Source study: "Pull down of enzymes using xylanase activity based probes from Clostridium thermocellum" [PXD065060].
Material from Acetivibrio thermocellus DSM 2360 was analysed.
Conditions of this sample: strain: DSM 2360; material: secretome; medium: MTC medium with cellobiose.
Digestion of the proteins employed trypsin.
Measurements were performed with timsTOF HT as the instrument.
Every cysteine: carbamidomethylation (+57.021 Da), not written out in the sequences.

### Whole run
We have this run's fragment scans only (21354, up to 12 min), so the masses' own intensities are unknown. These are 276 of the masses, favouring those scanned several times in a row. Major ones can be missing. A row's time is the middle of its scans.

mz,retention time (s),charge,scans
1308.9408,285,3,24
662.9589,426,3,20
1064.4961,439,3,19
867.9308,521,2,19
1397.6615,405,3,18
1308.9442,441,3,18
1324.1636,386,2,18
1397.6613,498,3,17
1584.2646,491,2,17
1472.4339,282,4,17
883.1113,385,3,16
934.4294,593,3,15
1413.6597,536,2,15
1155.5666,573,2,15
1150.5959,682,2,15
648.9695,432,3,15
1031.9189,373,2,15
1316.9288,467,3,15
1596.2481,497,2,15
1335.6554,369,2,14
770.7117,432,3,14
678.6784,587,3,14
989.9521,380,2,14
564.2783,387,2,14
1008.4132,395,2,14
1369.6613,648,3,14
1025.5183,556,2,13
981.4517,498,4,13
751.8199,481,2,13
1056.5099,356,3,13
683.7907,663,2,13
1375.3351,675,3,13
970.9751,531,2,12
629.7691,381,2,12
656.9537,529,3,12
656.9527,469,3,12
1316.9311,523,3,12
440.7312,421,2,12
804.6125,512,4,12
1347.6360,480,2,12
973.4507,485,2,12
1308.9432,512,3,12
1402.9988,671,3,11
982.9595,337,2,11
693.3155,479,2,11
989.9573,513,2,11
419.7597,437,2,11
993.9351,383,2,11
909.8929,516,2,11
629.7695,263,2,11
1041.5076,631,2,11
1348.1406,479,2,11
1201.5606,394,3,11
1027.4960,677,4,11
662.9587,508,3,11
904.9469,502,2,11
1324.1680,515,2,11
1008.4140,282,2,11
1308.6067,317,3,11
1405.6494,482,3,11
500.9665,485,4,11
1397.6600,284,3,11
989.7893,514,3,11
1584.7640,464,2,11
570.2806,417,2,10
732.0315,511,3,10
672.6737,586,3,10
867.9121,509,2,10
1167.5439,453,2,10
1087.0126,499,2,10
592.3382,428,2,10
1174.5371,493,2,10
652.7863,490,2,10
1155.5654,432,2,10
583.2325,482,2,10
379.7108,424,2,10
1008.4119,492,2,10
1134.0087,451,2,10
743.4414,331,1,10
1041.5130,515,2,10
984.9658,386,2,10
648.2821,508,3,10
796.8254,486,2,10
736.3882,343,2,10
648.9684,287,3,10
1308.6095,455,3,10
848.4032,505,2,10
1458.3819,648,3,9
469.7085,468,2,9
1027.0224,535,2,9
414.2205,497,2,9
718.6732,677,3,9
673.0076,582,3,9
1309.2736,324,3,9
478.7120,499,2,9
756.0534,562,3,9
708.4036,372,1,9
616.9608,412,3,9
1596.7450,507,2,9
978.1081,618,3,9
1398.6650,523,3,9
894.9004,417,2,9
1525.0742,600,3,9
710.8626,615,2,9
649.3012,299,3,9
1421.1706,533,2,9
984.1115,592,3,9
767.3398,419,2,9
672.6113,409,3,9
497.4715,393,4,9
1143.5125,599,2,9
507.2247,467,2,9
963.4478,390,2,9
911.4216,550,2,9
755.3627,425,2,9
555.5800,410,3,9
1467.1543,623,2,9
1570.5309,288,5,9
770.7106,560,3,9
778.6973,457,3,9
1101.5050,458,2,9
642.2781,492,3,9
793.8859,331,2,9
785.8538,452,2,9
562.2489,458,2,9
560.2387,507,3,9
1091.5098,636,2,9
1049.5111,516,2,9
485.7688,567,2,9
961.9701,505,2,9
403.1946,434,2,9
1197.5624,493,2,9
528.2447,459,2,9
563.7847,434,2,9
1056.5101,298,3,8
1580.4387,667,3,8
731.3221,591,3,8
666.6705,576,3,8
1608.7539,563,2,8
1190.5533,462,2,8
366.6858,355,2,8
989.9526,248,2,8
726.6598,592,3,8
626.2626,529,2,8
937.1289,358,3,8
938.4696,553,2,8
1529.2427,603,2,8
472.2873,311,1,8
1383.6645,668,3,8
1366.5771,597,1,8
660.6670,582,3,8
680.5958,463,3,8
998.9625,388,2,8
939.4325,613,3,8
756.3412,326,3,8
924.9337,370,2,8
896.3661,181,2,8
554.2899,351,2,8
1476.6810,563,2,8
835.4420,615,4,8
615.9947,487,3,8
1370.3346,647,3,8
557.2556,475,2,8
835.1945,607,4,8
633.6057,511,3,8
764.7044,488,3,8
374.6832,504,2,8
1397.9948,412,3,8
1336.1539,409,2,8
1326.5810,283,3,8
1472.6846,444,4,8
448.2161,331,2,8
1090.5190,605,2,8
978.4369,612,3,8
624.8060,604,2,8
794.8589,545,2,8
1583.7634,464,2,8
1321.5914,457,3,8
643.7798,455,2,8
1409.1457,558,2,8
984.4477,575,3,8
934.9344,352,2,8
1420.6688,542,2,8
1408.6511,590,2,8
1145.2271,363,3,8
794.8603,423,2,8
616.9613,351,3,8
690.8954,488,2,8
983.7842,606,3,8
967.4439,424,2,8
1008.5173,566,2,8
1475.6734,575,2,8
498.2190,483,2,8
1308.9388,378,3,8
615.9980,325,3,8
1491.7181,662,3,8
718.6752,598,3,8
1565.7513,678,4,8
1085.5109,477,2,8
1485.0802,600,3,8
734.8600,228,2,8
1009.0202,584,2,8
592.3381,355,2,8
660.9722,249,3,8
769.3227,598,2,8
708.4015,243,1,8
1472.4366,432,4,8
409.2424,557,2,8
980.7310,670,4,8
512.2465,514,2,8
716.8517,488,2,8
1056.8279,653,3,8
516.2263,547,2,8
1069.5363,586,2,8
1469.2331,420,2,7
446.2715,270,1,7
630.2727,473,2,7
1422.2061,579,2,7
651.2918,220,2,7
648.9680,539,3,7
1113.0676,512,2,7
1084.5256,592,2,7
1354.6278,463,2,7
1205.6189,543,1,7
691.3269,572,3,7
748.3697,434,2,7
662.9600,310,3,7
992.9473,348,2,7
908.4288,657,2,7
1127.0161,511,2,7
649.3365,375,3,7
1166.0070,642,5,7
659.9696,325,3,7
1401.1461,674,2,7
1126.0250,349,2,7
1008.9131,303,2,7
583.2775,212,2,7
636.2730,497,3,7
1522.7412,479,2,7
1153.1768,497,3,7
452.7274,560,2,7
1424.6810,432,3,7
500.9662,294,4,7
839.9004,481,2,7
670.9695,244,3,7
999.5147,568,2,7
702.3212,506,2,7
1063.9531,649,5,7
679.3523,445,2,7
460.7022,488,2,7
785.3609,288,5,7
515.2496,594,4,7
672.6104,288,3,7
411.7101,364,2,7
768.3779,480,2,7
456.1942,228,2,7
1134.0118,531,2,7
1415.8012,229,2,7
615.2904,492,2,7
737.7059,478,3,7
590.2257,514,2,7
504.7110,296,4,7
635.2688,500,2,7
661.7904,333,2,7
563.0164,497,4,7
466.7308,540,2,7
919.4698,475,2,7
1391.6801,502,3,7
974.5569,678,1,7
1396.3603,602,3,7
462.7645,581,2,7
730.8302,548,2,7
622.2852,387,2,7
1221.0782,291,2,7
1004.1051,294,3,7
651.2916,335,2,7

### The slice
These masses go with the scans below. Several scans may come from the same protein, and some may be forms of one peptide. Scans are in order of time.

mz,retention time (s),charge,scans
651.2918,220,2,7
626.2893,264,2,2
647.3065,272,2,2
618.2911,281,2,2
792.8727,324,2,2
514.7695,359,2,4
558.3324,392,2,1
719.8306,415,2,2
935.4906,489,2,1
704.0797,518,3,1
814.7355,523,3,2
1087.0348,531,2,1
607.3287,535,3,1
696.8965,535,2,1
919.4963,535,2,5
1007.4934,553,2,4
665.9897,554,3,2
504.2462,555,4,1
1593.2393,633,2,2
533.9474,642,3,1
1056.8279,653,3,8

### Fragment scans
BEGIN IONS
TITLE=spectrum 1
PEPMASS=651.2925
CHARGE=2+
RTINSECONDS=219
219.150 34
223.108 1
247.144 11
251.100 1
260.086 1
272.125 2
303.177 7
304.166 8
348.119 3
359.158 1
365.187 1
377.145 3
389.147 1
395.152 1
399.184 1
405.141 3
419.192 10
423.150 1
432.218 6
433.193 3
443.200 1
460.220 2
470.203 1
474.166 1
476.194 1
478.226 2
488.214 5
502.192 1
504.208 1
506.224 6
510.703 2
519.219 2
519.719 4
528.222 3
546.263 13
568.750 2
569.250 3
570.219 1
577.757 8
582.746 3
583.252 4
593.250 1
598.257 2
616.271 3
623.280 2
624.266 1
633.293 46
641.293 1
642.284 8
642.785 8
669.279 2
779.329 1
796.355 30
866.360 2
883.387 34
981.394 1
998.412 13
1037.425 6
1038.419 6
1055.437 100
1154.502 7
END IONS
Fragment assignments: 303.177 y2 +QR; 432.218 y3 +E; 546.263 y4 +N; 633.293 y5 +S; 796.355 y6 +Y; 883.387 y7 +S; 998.412 y8 +D; 1055.437 y9 +G; 528.222 y9^2; 1154.502 y10 +V; 577.757 y10^2; 247.144 b2 +FV; 304.166 b3 +G; 419.192 b4 +D; 506.224 b5 +S; 669.279 b6 +Y; 616.271 y5-17; 779.329 y6-17; 866.360 y7-17; 433.193 y7-18^2; 1037.425 y9-18; 1038.419 y9-17; 519.219 y9-18^2; 568.750 y10-18^2; 488.214 b5-18; 981.394 b9-18; 219.150 a2; 478.226 a5; 641.293 a6; 642.284 prec-18^2; 223.108 internal SY-28; 251.100 internal SY; 260.086 internal GDS; 272.125 internal VGD; 359.158 internal VGDS; 423.150 internal GDSY; 642.785 prec-18^2 M+1
Assignment: FVGDSYSNEQR [near certain]

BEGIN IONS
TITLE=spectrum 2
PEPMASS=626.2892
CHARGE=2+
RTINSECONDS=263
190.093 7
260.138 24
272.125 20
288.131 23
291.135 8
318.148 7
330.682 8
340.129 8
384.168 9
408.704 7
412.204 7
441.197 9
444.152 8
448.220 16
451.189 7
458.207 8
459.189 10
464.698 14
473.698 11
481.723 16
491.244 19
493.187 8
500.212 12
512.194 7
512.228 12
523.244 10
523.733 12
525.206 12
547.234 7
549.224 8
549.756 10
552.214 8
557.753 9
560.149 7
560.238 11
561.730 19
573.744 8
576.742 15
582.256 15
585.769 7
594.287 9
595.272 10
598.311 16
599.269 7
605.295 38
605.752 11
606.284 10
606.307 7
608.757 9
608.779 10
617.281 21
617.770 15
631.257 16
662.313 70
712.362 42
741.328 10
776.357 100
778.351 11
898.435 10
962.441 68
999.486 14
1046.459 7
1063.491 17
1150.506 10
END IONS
Fragment assignments: 605.295 y5; 662.313 y6 +G; 776.357 y7 +N; 962.441 y8 +W; 481.723 y8^2; 1063.491 y9 +T; 1150.506 y10 +S; 712.362 y7-64; 898.435 y8-64; 999.486 y9-64; 1046.459 y9-17; 523.244 y9-18^2; 523.733 y9-17^2; 272.125 b3-18; 458.207 b4-18; 594.287 prec-64^2; 617.281 prec-18^2; 617.770 prec-17^2; 260.138 internal TW-28; 288.131 internal TW; 459.189 internal PM(ox)VD
Assignment: TSTWNGPM(ox)VDK [near certain]

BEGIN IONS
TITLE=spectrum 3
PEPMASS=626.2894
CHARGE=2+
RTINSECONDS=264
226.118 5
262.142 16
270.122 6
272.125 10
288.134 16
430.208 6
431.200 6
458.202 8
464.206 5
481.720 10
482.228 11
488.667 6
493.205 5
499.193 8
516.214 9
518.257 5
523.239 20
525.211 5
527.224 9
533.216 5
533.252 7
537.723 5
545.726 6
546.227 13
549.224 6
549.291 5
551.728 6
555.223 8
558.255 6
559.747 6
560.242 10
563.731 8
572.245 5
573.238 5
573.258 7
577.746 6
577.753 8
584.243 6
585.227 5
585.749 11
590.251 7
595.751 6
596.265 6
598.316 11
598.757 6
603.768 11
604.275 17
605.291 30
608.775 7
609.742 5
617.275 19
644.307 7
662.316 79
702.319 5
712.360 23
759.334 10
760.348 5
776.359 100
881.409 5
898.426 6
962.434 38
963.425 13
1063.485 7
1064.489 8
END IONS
Same precursor as scan 2 and at about the same time. Recurring here: scan 2's y5, y6, y7, y8, y8^2 and y9.
Fragment assignments: 262.142 y2 +DK; 605.291 y5 +PM(ox)V; 662.316 y6 +G; 776.359 y7 +N; 962.434 y8 +W; 481.720 y8^2; 1063.485 y9 +T; 590.251 b5; 598.316 y6-64; 644.307 y6-18; 712.360 y7-64; 759.334 y7-17; 523.239 y9-18^2; 272.125 b3-18; 458.202 b4-18; 572.245 b5-18; 573.238 b5-17; 617.275 prec-18^2; 270.122 internal TW-18; 288.134 internal TW; 1064.489 y9 M+1
Assignment: TSTWNGPM(ox)VDK [near certain]

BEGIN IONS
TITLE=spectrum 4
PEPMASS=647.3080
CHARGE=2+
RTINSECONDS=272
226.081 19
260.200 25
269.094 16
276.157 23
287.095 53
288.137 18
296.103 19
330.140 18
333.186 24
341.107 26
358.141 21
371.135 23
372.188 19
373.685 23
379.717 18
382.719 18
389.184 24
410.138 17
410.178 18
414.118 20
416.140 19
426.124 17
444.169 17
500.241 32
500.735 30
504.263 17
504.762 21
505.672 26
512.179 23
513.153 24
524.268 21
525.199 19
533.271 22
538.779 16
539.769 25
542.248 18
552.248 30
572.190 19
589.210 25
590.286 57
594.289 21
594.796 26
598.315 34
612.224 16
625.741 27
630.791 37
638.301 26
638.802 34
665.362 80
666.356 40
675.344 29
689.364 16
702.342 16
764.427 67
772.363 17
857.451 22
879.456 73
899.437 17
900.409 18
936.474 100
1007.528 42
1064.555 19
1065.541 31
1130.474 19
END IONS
Fragment assignments: 260.200 y2 +IK; 665.362 y5 +YQN; 764.427 y6 +V; 382.719 y6^2; 879.456 y7 +D; 936.474 y8 +G; 1007.528 y9 +A; 504.263 y9^2; 1064.555 y10 +G; 590.286 y11^2 +D; 287.095 b3 +NDG; 358.141 b4 +A; 524.268 y10-17^2; 341.107 b4-17; 512.179 b6-18; 513.153 b6-17; 612.224 b7-17; 1130.474 b11-17; 330.140 a4; 638.301 prec-18^2; 638.802 prec-17^2; 504.762 y9^2 M+1
Assignment: NDGAGDVYQNIK [near certain]

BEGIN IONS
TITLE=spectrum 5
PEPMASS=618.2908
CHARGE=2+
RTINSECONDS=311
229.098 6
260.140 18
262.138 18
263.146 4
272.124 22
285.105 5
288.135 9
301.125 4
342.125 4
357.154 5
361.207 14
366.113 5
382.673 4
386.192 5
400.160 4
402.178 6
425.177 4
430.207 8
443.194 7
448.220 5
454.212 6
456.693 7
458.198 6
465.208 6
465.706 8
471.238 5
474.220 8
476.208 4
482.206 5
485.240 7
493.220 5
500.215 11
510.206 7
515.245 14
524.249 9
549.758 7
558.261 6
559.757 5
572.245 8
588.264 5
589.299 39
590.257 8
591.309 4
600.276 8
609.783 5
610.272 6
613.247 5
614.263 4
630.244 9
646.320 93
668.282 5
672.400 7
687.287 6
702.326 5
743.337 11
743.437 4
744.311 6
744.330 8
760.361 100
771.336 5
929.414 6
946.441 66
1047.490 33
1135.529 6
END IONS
Against scan 2, this peptide measures about 16.00 Da lighter. Shifted by that mass: scan 2's y5 to 589.299, y6 to 646.320, y7 to 760.361, y8 to 946.441, y9 to 1047.490.
Fragment assignments: 262.138 y2 +DK; 361.207 y3 +V; 589.299 y5 +PM; 646.320 y6 +G; 760.361 y7 +N; 946.441 y8 +W; 1047.490 y9 +T; 524.249 y9^2; 476.208 b4; 590.257 b5 +N; 744.330 b7 +GP; 743.337 y7-17; 929.414 y8-17; 465.208 y8-17^2; 515.245 y9-18^2; 272.124 b3-18; 458.198 b4-18; 572.245 b5-18; 630.244 b6-17; 448.220 a4; 229.098 internal PM; 260.140 internal TW-28; 288.135 internal TW; 400.160 internal NGPM; 402.178 internal TWN; 443.194 internal PMVD
Assignment: TSTWNGPMVDK [near certain]

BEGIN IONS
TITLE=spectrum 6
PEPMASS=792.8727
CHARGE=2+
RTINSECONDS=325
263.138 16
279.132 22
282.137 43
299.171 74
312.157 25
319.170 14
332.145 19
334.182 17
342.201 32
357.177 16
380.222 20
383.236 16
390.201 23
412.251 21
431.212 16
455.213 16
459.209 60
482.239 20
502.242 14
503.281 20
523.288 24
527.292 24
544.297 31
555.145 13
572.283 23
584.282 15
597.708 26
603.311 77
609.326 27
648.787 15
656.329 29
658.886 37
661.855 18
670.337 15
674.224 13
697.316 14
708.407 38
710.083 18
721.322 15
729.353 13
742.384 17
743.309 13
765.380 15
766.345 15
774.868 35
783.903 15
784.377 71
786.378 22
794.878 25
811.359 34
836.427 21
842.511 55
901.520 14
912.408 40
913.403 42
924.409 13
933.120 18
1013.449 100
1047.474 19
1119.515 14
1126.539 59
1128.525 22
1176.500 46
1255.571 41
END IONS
Fragment assignments: 319.170 y3 +SGR; 482.239 y4 +Y; 811.359 y7 +EEA; 912.408 y8 +T; 1013.449 y9 +T; 1126.539 y10 +L; 1255.571 y11 +E; 459.209 b4; 572.283 b5 +L; 312.157 b3-18; 431.212 a4; 544.297 a5; 332.145 internal TTE; 342.201 internal VEL
Assignment: ETVELTTEEAYSGR [near certain]

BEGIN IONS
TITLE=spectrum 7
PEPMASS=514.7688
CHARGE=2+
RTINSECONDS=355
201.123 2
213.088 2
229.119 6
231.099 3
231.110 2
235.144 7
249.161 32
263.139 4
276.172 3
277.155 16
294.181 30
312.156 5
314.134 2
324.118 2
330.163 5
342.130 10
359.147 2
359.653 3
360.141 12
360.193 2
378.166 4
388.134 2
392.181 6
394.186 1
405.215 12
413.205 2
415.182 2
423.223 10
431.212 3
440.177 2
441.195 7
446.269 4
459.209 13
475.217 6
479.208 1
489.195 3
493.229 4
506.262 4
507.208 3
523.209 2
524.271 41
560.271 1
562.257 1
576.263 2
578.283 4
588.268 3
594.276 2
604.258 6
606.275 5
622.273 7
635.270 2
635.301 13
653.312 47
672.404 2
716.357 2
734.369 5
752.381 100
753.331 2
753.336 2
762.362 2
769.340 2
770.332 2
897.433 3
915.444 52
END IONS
Fragment assignments: 294.181 y2 +FK; 423.223 y3 +E; 524.271 y4 +T; 653.312 y5 +E; 752.381 y6 +V; 915.444 y7 +Y; 277.155 b2 +IY; 276.172 y2-18; 405.215 y3-18; 506.262 y4-18; 635.301 y5-18; 734.369 y6-18; 897.433 y7-18; 249.161 a2; 201.123 internal VE-28; 213.088 internal ET-18; 229.119 internal VE; 231.099 internal ET; 235.144 internal YV-28; 263.139 internal YV; 312.156 internal VET-18; 330.163 internal VET; 342.130 internal ETE-18; 360.141 internal ETE; 378.166 internal TEF; 392.181 internal YVE; 459.209 internal VETE; 493.229 internal YVET; 507.208 internal ETEF
Assignment: IYVETEFK [near certain]

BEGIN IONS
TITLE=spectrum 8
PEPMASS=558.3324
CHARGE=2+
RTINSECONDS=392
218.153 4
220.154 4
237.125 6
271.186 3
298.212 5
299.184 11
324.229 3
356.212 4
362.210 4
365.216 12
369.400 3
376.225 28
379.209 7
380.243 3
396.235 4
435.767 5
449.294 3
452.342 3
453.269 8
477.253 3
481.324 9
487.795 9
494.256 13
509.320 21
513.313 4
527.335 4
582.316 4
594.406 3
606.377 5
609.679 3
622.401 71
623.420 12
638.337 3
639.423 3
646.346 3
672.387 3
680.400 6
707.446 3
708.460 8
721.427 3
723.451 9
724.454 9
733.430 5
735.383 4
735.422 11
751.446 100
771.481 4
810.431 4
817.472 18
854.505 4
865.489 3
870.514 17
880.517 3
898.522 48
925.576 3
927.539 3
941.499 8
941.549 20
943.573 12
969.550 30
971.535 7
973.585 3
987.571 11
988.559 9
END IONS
Fragment assignments: 218.153 y2 +AK; 365.216 y3 +F; 494.256 y4 +E; 817.472 y7 +PLL; 973.585 y8 +R; 299.184 b3 +AAR; 396.235 b4 +P; 509.320 b5 +L; 622.401 b6 +L; 751.446 b7 +E; 376.225 b7^2; 898.522 b8 +F; 969.550 b9 +A; 379.209 b4-17; 733.430 b7-18; 880.517 b8-18; 271.186 a3; 481.324 a5; 594.406 a6; 723.451 a7; 870.514 a8; 324.229 internal PLL; 453.269 internal PLLE
Assignment: AARPLLEFAK [near certain]

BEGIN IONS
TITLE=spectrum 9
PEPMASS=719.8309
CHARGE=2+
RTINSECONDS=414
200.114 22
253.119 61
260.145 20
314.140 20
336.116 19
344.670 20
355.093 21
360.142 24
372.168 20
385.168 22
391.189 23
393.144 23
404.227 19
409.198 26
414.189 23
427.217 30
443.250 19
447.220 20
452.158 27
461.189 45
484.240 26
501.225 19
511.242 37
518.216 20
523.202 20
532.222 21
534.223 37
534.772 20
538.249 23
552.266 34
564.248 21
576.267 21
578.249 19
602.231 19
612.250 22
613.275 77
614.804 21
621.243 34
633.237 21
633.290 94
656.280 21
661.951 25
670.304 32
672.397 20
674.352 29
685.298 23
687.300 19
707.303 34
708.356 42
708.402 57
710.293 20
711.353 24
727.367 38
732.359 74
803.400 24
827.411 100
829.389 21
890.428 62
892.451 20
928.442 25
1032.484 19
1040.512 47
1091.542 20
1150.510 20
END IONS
Fragment assignments: 253.119 y2 +AY; 612.250 y5 +TEE; 385.168 b4; 484.240 b5 +V; 613.275 b6 +E; 827.411 b8 +LT; 708.356 b7-18
Assignment: GPETVELTTEEAY [likely]

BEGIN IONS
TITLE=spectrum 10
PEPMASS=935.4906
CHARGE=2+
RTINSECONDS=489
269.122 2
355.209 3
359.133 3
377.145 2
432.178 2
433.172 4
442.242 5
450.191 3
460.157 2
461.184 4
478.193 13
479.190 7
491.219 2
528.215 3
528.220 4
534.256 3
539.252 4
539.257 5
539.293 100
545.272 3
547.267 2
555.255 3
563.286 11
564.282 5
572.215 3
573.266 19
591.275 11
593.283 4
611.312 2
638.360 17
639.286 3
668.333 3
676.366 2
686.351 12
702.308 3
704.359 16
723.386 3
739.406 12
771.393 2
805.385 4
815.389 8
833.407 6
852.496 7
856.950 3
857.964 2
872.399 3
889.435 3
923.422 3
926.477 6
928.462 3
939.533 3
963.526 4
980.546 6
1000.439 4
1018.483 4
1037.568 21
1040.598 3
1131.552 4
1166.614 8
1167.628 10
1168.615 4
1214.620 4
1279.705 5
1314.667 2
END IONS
Fragment assignments: 355.209 y3 +HAK; 442.242 y4 +S; 539.293 y5 +P; 638.360 y6 +V; 739.406 y7 +T; 852.496 y8 +L; 980.546 y9 +Q; 1037.568 y10 +G; 1166.614 y11 +E; 1279.705 y12 +L; 377.145 b3 +GTW(diox); 478.193 b4 +T; 591.275 b5 +L; 704.359 b6 +L; 833.407 b7 +E; 1018.483 b9 +GQ; 1131.552 b10 +L; 963.526 y9-17; 359.133 b3-18; 573.266 b5-18; 686.351 b6-18; 815.389 b7-18; 872.399 b8-18; 1214.620 b11-18; 1314.667 b12-17; 676.366 a6; 926.477 prec-18^2; 534.256 internal TW(diox)TL
Assignment: GTW(diox)TLLEGQLTVPSHAK [very likely]

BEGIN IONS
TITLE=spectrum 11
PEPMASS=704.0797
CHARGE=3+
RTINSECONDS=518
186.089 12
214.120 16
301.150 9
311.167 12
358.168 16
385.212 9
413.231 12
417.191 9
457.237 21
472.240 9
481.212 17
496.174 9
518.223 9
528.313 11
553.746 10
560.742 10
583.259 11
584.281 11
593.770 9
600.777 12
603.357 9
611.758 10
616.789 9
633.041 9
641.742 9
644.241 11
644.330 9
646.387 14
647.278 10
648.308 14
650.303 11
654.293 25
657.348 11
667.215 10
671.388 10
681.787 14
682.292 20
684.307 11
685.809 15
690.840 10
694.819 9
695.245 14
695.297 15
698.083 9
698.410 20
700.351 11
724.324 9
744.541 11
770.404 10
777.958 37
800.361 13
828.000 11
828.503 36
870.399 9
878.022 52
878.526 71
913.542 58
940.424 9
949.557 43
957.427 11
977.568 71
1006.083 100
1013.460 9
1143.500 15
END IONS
Fragment assignments: 777.958 y14^2; 878.022 y16^2 +TV; 913.542 y17^2 +A; 633.041 y18^3 +A; 977.568 y19^2 +G; 1006.083 y20^2 +G; 214.120 b3 +VGG; 457.237 b6 +AAT; 698.083 prec-18^3; 698.410 prec-17^3; 301.150 internal GAAT; 878.526 y16^2 M+1
Assignment: VGGAATVAELAPKPAKELFLK [very likely]

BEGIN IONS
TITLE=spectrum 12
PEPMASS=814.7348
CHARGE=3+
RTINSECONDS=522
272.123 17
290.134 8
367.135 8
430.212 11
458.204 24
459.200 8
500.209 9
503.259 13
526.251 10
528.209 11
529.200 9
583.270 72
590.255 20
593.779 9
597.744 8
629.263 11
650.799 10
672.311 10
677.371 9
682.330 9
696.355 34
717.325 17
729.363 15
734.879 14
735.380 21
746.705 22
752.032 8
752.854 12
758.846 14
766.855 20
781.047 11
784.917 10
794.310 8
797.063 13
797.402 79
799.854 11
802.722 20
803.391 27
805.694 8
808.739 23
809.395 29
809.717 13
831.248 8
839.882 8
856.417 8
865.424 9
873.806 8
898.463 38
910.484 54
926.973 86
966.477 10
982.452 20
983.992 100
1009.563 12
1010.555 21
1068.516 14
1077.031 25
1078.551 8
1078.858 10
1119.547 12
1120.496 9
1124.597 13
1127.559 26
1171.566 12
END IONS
Fragment assignments: 526.251 y4; 583.270 y5 +G; 696.355 y6 +L; 797.402 y7 +T; 910.484 y8 +L; 1009.563 y9 +V; 1124.597 y10 +D; 677.371 y12^2 +KT; 734.879 y13^2 +D; 898.463 y16^2 +PMV; 926.973 y17^2 +G; 983.992 y18^2 +N; 1077.031 y19^2 +W; 1127.559 y20^2 +T; 781.047 y21^3 +S; 290.134 b3 +TST; 590.255 b5 +WN; 717.325 b13^2; 766.855 b14^2 +V; 1068.516 y19-17^2; 272.123 b3-18; 458.204 b4-18; 629.263 b6-18; 650.799 b12-18^2; 808.739 prec-18^3; 459.200 internal TWNG; 735.380 y13^2 M+1
Assignment: TSTWNGPMVDKTDVLTLGESYK [near certain]

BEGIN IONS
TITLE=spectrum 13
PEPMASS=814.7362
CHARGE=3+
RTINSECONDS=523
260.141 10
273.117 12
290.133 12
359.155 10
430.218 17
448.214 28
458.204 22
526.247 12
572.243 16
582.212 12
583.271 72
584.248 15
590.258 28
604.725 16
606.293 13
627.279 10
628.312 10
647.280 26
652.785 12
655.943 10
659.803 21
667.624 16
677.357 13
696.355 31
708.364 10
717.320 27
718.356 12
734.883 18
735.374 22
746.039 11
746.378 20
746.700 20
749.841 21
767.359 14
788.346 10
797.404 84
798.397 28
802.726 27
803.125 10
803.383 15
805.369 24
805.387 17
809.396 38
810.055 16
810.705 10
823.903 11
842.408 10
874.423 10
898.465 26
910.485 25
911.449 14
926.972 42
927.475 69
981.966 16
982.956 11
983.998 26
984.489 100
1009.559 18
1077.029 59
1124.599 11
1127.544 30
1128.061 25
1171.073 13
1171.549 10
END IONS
Same precursor as scan 12 and at about the same time. Recurring here: scan 12's y10, y12^2, y13^2, y16^2, y17^2, y18^2, y19^2 and y20^2.
Fragment assignments: 526.247 y4; 583.271 y5 +G; 696.355 y6 +L; 797.404 y7 +T; 910.485 y8 +L; 1009.559 y9 +V; 1124.599 y10 +D; 677.357 y12^2 +KT; 734.883 y13^2 +D; 898.465 y16^2 +PMV; 926.972 y17^2 +G; 983.998 y18^2 +N; 1077.029 y19^2 +W; 718.356 y19^3; 1127.544 y20^2 +T; 1171.073 y21^2 +S; 290.133 b3 +TST; 590.258 b5 +WN; 647.280 b6 +G; 659.803 b12^2; 717.320 b13^2 +D; 458.204 b4-18; 572.243 b5-18; 927.475 y17^2 M+1
Assignment: TSTWNGPMVDKTDVLTLGESYK [near certain]

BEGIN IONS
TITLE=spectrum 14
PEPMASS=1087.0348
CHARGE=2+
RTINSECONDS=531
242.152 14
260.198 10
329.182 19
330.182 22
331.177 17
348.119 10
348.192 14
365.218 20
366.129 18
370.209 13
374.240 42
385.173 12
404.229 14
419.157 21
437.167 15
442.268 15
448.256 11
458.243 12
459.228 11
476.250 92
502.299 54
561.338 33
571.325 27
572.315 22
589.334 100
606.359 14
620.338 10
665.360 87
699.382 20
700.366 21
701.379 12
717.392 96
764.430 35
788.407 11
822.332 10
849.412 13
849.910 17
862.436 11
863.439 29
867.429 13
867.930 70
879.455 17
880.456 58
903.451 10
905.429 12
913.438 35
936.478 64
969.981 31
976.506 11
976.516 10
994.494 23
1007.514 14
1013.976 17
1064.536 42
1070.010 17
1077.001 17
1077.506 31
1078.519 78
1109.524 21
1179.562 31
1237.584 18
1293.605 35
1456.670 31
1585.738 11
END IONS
Compared with scan 4, this peptide measures about 879.45 Da heavier. The peaks in common include that scan's y2, y5, y6, y7, y8, y9 and y10. Shifted by that mass: scan 4's b4 to 1237.584 (b11 here).
Fragment assignments: 260.198 y2 +IK; 374.240 y3 +N; 502.299 y4 +Q; 665.360 y5 +Y; 764.430 y6 +V; 879.455 y7 +D; 936.478 y8 +G; 1007.514 y9 +A; 1064.536 y10 +G; 1179.562 y11 +D; 1293.605 y12 +N; 1456.670 y13 +Y; 849.412 y15^2 +LQ; 913.438 y16^2 +Q; 969.981 y17^2 +L; 348.192 b3 +FSL; 476.250 b4 +Q; 589.334 b5 +L; 717.392 b6 +Q; 880.456 b7 +Y; 994.494 b8 +N; 1109.524 b9 +D; 1237.584 b11 +GA; 330.182 b3-18; 458.243 b4-18; 459.228 b4-17; 571.325 b5-18; 699.382 b6-18; 700.366 b6-17; 448.256 a4; 561.338 a5; 1078.519 prec-17^2; 242.152 internal LQ; 329.182 internal SLQ; 370.209 internal QLQ; 442.268 internal SLQL; 849.910 y15^2 M+1
Assignment: FSLQLQYNDGAGDVYQNIK [near certain]

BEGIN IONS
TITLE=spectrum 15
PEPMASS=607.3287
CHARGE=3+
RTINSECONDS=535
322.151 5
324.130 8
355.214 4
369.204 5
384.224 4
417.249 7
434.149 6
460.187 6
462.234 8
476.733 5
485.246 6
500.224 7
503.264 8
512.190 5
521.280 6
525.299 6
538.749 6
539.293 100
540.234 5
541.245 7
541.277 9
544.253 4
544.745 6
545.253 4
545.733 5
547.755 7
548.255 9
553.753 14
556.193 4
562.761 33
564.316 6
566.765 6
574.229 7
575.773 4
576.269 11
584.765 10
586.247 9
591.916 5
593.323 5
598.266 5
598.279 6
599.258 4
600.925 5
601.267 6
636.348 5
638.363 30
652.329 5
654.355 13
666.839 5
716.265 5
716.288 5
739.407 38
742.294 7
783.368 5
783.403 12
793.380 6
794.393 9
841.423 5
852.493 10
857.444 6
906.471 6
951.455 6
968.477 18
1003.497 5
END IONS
Fragment assignments: 355.214 y3 +HAK; 539.293 y5 +PS; 638.363 y6 +V; 739.407 y7 +T; 852.493 y8 +L; 541.277 b5; 654.355 b6 +L; 783.403 b7 +E; 968.477 b9 +GQ; 521.280 y5-18; 636.348 b6-18; 951.455 b9-17; 322.151 internal PSH
Assignment: GT(-h2o)WTLLEGQLTVPSHAK [toss-up]; GTWT(-h2o)LLEGQLTVPSHAK [long shot]

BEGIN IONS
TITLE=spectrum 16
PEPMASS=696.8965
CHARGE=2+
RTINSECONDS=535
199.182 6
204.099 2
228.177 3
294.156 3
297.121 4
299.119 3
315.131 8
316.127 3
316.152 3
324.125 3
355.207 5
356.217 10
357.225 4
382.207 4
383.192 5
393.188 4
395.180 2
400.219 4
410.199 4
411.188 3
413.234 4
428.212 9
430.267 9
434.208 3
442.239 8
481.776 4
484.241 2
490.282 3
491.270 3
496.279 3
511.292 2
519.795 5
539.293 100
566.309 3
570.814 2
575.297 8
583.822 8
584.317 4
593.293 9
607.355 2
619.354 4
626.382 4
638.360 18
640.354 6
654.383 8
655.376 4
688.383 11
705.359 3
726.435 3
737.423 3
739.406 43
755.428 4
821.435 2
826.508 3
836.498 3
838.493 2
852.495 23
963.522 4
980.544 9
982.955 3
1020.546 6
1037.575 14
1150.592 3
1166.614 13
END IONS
Against scan 10, the neutral mass is about 477.19 Da lighter. The peaks in common include scan 10's y4, y5, y6, y7, y8, y9, y10 and y11. Shifted by that mass: that scan's b7 to 356.217 (b3 here).
Fragment assignments: 355.207 y3 +HAK; 442.239 y4 +S; 539.293 y5 +P; 638.360 y6 +V; 739.406 y7 +T; 852.495 y8 +L; 980.544 y9 +Q; 1037.575 y10 +G; 1166.614 y11 +E; 640.354 y12^2 +L; 356.217 b3 +LLE; 413.234 b4 +G; 654.383 b6 +QL; 755.428 b7 +T; 963.522 y9-17; 481.776 y9-18^2; 1020.546 y10-17; 575.297 y11-17^2; 737.423 b7-18; 836.498 b8-18; 199.182 a2; 626.382 a6; 688.383 prec-17^2; 297.121 internal EGQ-18; 315.131 internal EGQ; 393.188 internal PSHA; 400.219 internal GQLT; 428.212 internal LEGQ
Assignment: LLEGQLTVPSHAK [near certain]

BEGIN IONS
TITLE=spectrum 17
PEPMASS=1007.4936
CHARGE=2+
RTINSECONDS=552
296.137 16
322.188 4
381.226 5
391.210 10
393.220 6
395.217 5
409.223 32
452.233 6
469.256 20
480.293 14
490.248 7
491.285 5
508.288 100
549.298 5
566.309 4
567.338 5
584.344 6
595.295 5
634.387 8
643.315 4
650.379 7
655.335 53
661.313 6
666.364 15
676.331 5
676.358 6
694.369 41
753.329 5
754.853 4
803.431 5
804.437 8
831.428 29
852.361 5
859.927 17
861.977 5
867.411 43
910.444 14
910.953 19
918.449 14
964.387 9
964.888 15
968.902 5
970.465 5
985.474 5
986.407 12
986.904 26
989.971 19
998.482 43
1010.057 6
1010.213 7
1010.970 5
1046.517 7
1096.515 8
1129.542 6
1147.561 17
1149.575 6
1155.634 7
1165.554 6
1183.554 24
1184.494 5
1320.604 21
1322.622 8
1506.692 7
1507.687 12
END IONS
Fragment assignments: 322.188 y2 +FR; 469.256 y3 +F; 655.335 y4 +W; 867.411 y6 +PD; 1096.515 y8 +QT; 1183.554 y9 +S; 1320.604 y10 +H; 1506.692 y11 +W; 859.927 y13^2 +LV; 910.444 y14^2 +T; 296.137 b3 +GHT; 409.223 b4 +L; 508.288 b5 +V; 694.369 b6 +W; 831.428 b7 +H; 918.449 b8 +S; 1046.517 b9 +Q; 1147.561 b10 +T; 452.233 y3-17; 753.329 y5-17; 1165.554 y9-18; 970.465 y15-17^2; 391.210 b4-18; 676.358 b6-18; 1129.542 b10-18; 381.226 a4; 480.293 a5; 803.431 a7; 998.482 prec-18^2; 910.953 y14^2 M+1; 1507.687 y11 M+1
Assignment: GHTLVWHSQTPDWFFR [near certain]

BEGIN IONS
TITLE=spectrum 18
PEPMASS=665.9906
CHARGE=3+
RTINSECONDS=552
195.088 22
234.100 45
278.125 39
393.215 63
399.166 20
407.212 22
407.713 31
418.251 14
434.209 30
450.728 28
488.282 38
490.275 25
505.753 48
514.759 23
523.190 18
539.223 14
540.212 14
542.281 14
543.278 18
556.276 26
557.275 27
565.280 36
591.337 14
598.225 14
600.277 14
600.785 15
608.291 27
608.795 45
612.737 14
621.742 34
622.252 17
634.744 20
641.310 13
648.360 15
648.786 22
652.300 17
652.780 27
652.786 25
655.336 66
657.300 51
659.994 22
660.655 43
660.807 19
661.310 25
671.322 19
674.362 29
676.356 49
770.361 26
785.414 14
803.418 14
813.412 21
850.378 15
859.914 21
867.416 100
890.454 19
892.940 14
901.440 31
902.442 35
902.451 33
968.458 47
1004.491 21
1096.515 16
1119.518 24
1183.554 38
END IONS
Against scan 17, the neutral mass is about 18.02 Da lighter. Shared peaks include scan 17's y4, y6, y8, y9 and y13^2. Shifted by that mass, divided by the ion's charge: that scan's b5 to 490.275, b6 to 676.356, b7 to 813.412, y14^2 to 901.440.
Fragment assignments: 655.336 y4; 770.361 y5 +D; 867.416 y6 +P; 434.209 y6^2; 968.458 y7 +T; 1096.515 y8 +Q; 1183.554 y9 +S; 660.807 y10^2 +H; 859.914 y13^2 +LVW; 901.440 y14^2 +T(-h2o); 195.088 b2 +GH; 278.125 b3 +T(-h2o); 490.275 b5 +LV; 676.356 b6 +W; 813.412 b7 +H; 407.212 b7^2; 450.728 b8^2 +S; 514.759 b9^2 +Q; 565.280 b10^2 +T; 671.322 b12^2 +PD; 850.378 y6-17; 652.300 y10-17^2; 892.940 y14-17^2; 505.753 b9-18^2; 556.276 b10-18^2; 648.360 a6; 659.994 prec-18^3; 399.166 internal PDW; 661.310 y10^2 M+1
Assignment: GHT(-h2o)LVWHSQTPDWFFR [very likely]

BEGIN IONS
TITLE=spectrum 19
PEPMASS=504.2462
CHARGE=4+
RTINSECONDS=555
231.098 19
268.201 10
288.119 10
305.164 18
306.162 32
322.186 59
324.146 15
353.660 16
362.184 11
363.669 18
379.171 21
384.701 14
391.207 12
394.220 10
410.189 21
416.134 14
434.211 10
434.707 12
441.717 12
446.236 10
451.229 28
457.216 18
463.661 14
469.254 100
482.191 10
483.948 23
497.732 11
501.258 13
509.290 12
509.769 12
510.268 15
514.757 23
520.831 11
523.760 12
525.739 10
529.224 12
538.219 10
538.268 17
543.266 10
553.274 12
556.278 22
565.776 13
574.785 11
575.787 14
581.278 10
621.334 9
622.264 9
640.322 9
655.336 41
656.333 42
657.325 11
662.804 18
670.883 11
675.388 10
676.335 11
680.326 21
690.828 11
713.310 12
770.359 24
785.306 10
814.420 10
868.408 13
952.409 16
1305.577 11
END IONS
Same neutral mass as scan 17, in a different charge state and at about the same time. Recurring here: that scan's y2, y3 and y4.
Fragment assignments: 322.186 y2 +FR; 469.254 y3 +F; 655.336 y4 +W; 770.359 y5 +D; 434.211 y6^2 +P; 523.760 b9^2; 680.326 b12^2 +TPD; 305.164 y2-17; 391.207 b4-18; 514.757 b9-18^2; 565.776 b10-17^2
Assignment: GHTLVWHSQTPDWFFR [very likely]

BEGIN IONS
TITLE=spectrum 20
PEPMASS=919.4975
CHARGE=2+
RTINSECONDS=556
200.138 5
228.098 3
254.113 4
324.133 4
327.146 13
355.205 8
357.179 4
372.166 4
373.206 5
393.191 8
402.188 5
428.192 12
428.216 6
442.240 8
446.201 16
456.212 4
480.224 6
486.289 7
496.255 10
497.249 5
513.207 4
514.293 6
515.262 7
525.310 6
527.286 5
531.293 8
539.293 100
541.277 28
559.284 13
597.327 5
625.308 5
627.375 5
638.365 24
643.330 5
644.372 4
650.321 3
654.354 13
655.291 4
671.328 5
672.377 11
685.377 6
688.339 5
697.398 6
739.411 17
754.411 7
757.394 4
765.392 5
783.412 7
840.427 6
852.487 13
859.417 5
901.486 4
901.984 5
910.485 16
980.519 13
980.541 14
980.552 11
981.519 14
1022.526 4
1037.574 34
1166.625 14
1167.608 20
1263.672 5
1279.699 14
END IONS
Compared with scan 10, the neutral mass is about 31.99 Da lighter. Shared peaks include scan 10's y5, y6, y7, y8, y9, y10, y11 and y12. Moved by the same mass: scan 10's b4 to 446.201, b5 to 559.284, b6 to 672.377.
Fragment assignments: 355.205 y3 +HAK; 442.240 y4 +S; 539.293 y5 +P; 638.365 y6 +V; 739.411 y7 +T; 852.487 y8 +L; 980.552 y9 +Q; 1037.574 y10 +G; 1166.625 y11 +E; 1279.699 y12 +L; 446.201 b4; 559.284 b5 +L; 672.377 b6 +L; 200.138 y2-18; 327.146 b3-18; 428.192 b4-18; 541.277 b5-18; 654.354 b6-18; 783.412 b7-18; 840.427 b8-18; 531.293 a5; 644.372 a6; 910.485 prec-18^2; 428.216 internal LEGQ
Assignment: GTWTLLEGQLTVPSHAK [near certain]

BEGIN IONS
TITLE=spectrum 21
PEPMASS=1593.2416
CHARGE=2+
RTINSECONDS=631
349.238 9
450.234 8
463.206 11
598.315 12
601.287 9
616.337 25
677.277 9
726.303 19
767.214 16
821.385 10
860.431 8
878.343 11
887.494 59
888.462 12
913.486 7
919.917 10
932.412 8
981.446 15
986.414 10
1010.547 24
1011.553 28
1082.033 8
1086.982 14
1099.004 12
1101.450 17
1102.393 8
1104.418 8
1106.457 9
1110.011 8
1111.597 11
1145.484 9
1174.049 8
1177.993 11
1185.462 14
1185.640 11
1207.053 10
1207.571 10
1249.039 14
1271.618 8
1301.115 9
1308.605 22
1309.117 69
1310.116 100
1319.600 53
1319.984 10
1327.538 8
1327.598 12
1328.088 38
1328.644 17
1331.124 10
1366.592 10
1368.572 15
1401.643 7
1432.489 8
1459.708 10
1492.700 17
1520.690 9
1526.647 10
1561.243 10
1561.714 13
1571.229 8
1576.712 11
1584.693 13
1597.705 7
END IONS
Fragment assignments: 913.486 y8; 1010.547 y9 +P; 1111.597 y10 +T; 726.303 b7; 986.414 b9 +LM(ox); 1101.450 b10 +D; 821.385 b8-18; 1011.553 y9 M+1
Assignment: NSPSPQDLM(ox)DFYIDDFTATPANLPEIEK selected as M+1 [toss-up]

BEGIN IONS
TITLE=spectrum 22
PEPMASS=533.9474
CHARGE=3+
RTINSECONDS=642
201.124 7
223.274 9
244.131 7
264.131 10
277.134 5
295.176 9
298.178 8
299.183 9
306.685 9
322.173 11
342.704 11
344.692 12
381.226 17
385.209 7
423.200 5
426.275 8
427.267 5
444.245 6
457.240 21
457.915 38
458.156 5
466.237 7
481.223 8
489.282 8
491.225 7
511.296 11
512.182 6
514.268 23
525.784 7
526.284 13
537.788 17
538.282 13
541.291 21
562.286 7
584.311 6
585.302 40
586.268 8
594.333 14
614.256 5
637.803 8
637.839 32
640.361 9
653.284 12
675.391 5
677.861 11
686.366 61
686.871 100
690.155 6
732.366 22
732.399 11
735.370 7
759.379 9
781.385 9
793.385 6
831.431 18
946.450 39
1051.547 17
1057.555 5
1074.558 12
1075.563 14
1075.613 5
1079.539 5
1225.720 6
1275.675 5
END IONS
Fragment assignments: 457.240 y3 +YFK; 514.268 y4 +G; 585.302 y5 +A; 732.366 y6 +F; 831.431 y7 +V; 946.450 y8 +D; 1074.558 y9 +K; 537.788 y9^2; 594.333 y10^2 +L; 637.839 y11^2 +S; 686.366 y12^2 +P; 457.915 y12^3; 526.284 b5; 385.209 b7^2 +KD; 1057.555 y9-17; 677.861 y12-17^2; 201.124 a2; 298.178 a3; 444.245 internal SLKD; 640.361 internal PSLKDV; 686.871 y12^2 M+1; 1075.563 y9 M+1
Assignment: DIPSLKDVFAGYFK [very likely]

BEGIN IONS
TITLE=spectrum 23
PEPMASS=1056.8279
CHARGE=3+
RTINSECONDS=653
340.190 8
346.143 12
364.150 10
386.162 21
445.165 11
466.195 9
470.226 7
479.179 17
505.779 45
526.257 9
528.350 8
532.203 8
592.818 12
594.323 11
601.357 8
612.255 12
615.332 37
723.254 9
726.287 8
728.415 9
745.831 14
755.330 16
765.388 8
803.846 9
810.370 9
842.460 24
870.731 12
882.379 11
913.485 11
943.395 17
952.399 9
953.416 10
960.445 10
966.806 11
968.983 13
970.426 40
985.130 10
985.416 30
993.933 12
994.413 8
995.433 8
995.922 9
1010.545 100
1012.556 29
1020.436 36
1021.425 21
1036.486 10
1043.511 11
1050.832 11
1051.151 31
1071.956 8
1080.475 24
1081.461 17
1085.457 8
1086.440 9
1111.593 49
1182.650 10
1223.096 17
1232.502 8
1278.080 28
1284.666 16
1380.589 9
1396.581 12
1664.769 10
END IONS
Fragment assignments: 615.332 y5; 728.415 y6 +L; 842.460 y7 +N; 913.485 y8 +A; 1010.545 y9 +P; 505.779 y9^2; 1111.593 y10 +T; 1182.650 y11 +A; 968.983 y17^2; 386.162 b4; 970.426 b9; 1085.457 b10 +D; 1232.502 b11 +F; 466.195 b5-17; 953.416 b9-17; 1050.832 prec-18^3; 1051.151 prec-17^3; 364.150 internal DFT; 479.179 internal DDFT
Assignment: NSPSPQDLMDFYIDDFTATPANLPEIEK [very likely]

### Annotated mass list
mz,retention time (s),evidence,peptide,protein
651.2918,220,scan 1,FVGDSYSNEQR,Beta-xylanase (A3DGI0)
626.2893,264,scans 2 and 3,TSTWNGPM(ox)VDK,Beta-xylanase (A3DGI0)
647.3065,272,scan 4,NDGAGDVYQNIK,Beta-xylanase (A3DGI0)
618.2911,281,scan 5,TSTWNGPMVDK,Beta-xylanase (A3DGI0)
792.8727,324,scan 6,ETVELTTEEAYSGR,Beta-xylanase (A3DGI0)
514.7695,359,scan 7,IYVETEFK,Beta-xylanase (A3DGI0)
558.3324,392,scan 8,AARPLLEFAK,Beta-xylanase (A3DGI0)
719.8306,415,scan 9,GPETVELTTEEAY (uncertain),"Beta-xylanase (A3DGI0), if the peptide is right"
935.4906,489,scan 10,GTW(diox)TLLEGQLTVPSHAK,Beta-xylanase (A3DGI0)
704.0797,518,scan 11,VGGAATVAELAPKPAKELFLK,Beta-xylanase (A3DGI0)
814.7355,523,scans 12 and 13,TSTWNGPMVDKTDVLTLGESYK,Beta-xylanase (A3DGI0)
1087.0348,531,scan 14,FSLQLQYNDGAGDVYQNIK,Beta-xylanase (A3DGI0)
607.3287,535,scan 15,GT(-h2o)WTLLEGQLTVPSHAK (site uncertain),Beta-xylanase (A3DGI0)
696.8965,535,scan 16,LLEGQLTVPSHAK,Beta-xylanase (A3DGI0)
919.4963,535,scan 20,GTWTLLEGQLTVPSHAK,Beta-xylanase (A3DGI0)
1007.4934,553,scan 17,GHTLVWHSQTPDWFFR,Beta-xylanase (A3DGI0)
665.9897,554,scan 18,GHT(-h2o)LVWHSQTPDWFFR,Beta-xylanase (A3DGI0)
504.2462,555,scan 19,GHTLVWHSQTPDWFFR,Beta-xylanase (A3DGI0)
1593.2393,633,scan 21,NSPSPQDLM(ox)DFYIDDFTATPANLPEIEK selected as M+1 (uncertain),"Beta-xylanase (A3DGI0), if the peptide is right"
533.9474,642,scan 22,DIPSLKDVFAGYFK,Beta-xylanase (A3DGI0)
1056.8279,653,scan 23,NSPSPQDLMDFYIDDFTATPANLPEIEK,Beta-xylanase (A3DGI0)

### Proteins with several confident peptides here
- Scans 1, 2, 3, 4, 5, 6, 7, 8, 10, 11, 12, 13, 14, 15, 16, 17, 18, 19, 20, 22 and 23: 14 peptides of Beta-xylanase (Cthe_1838, A3DGI0). These scans cover residues 53-66, 75-96, 103-132, 139-155, 159-229, 271-280 and 288-303 of its 619 residues. Scans 9 and 21 may belong here too.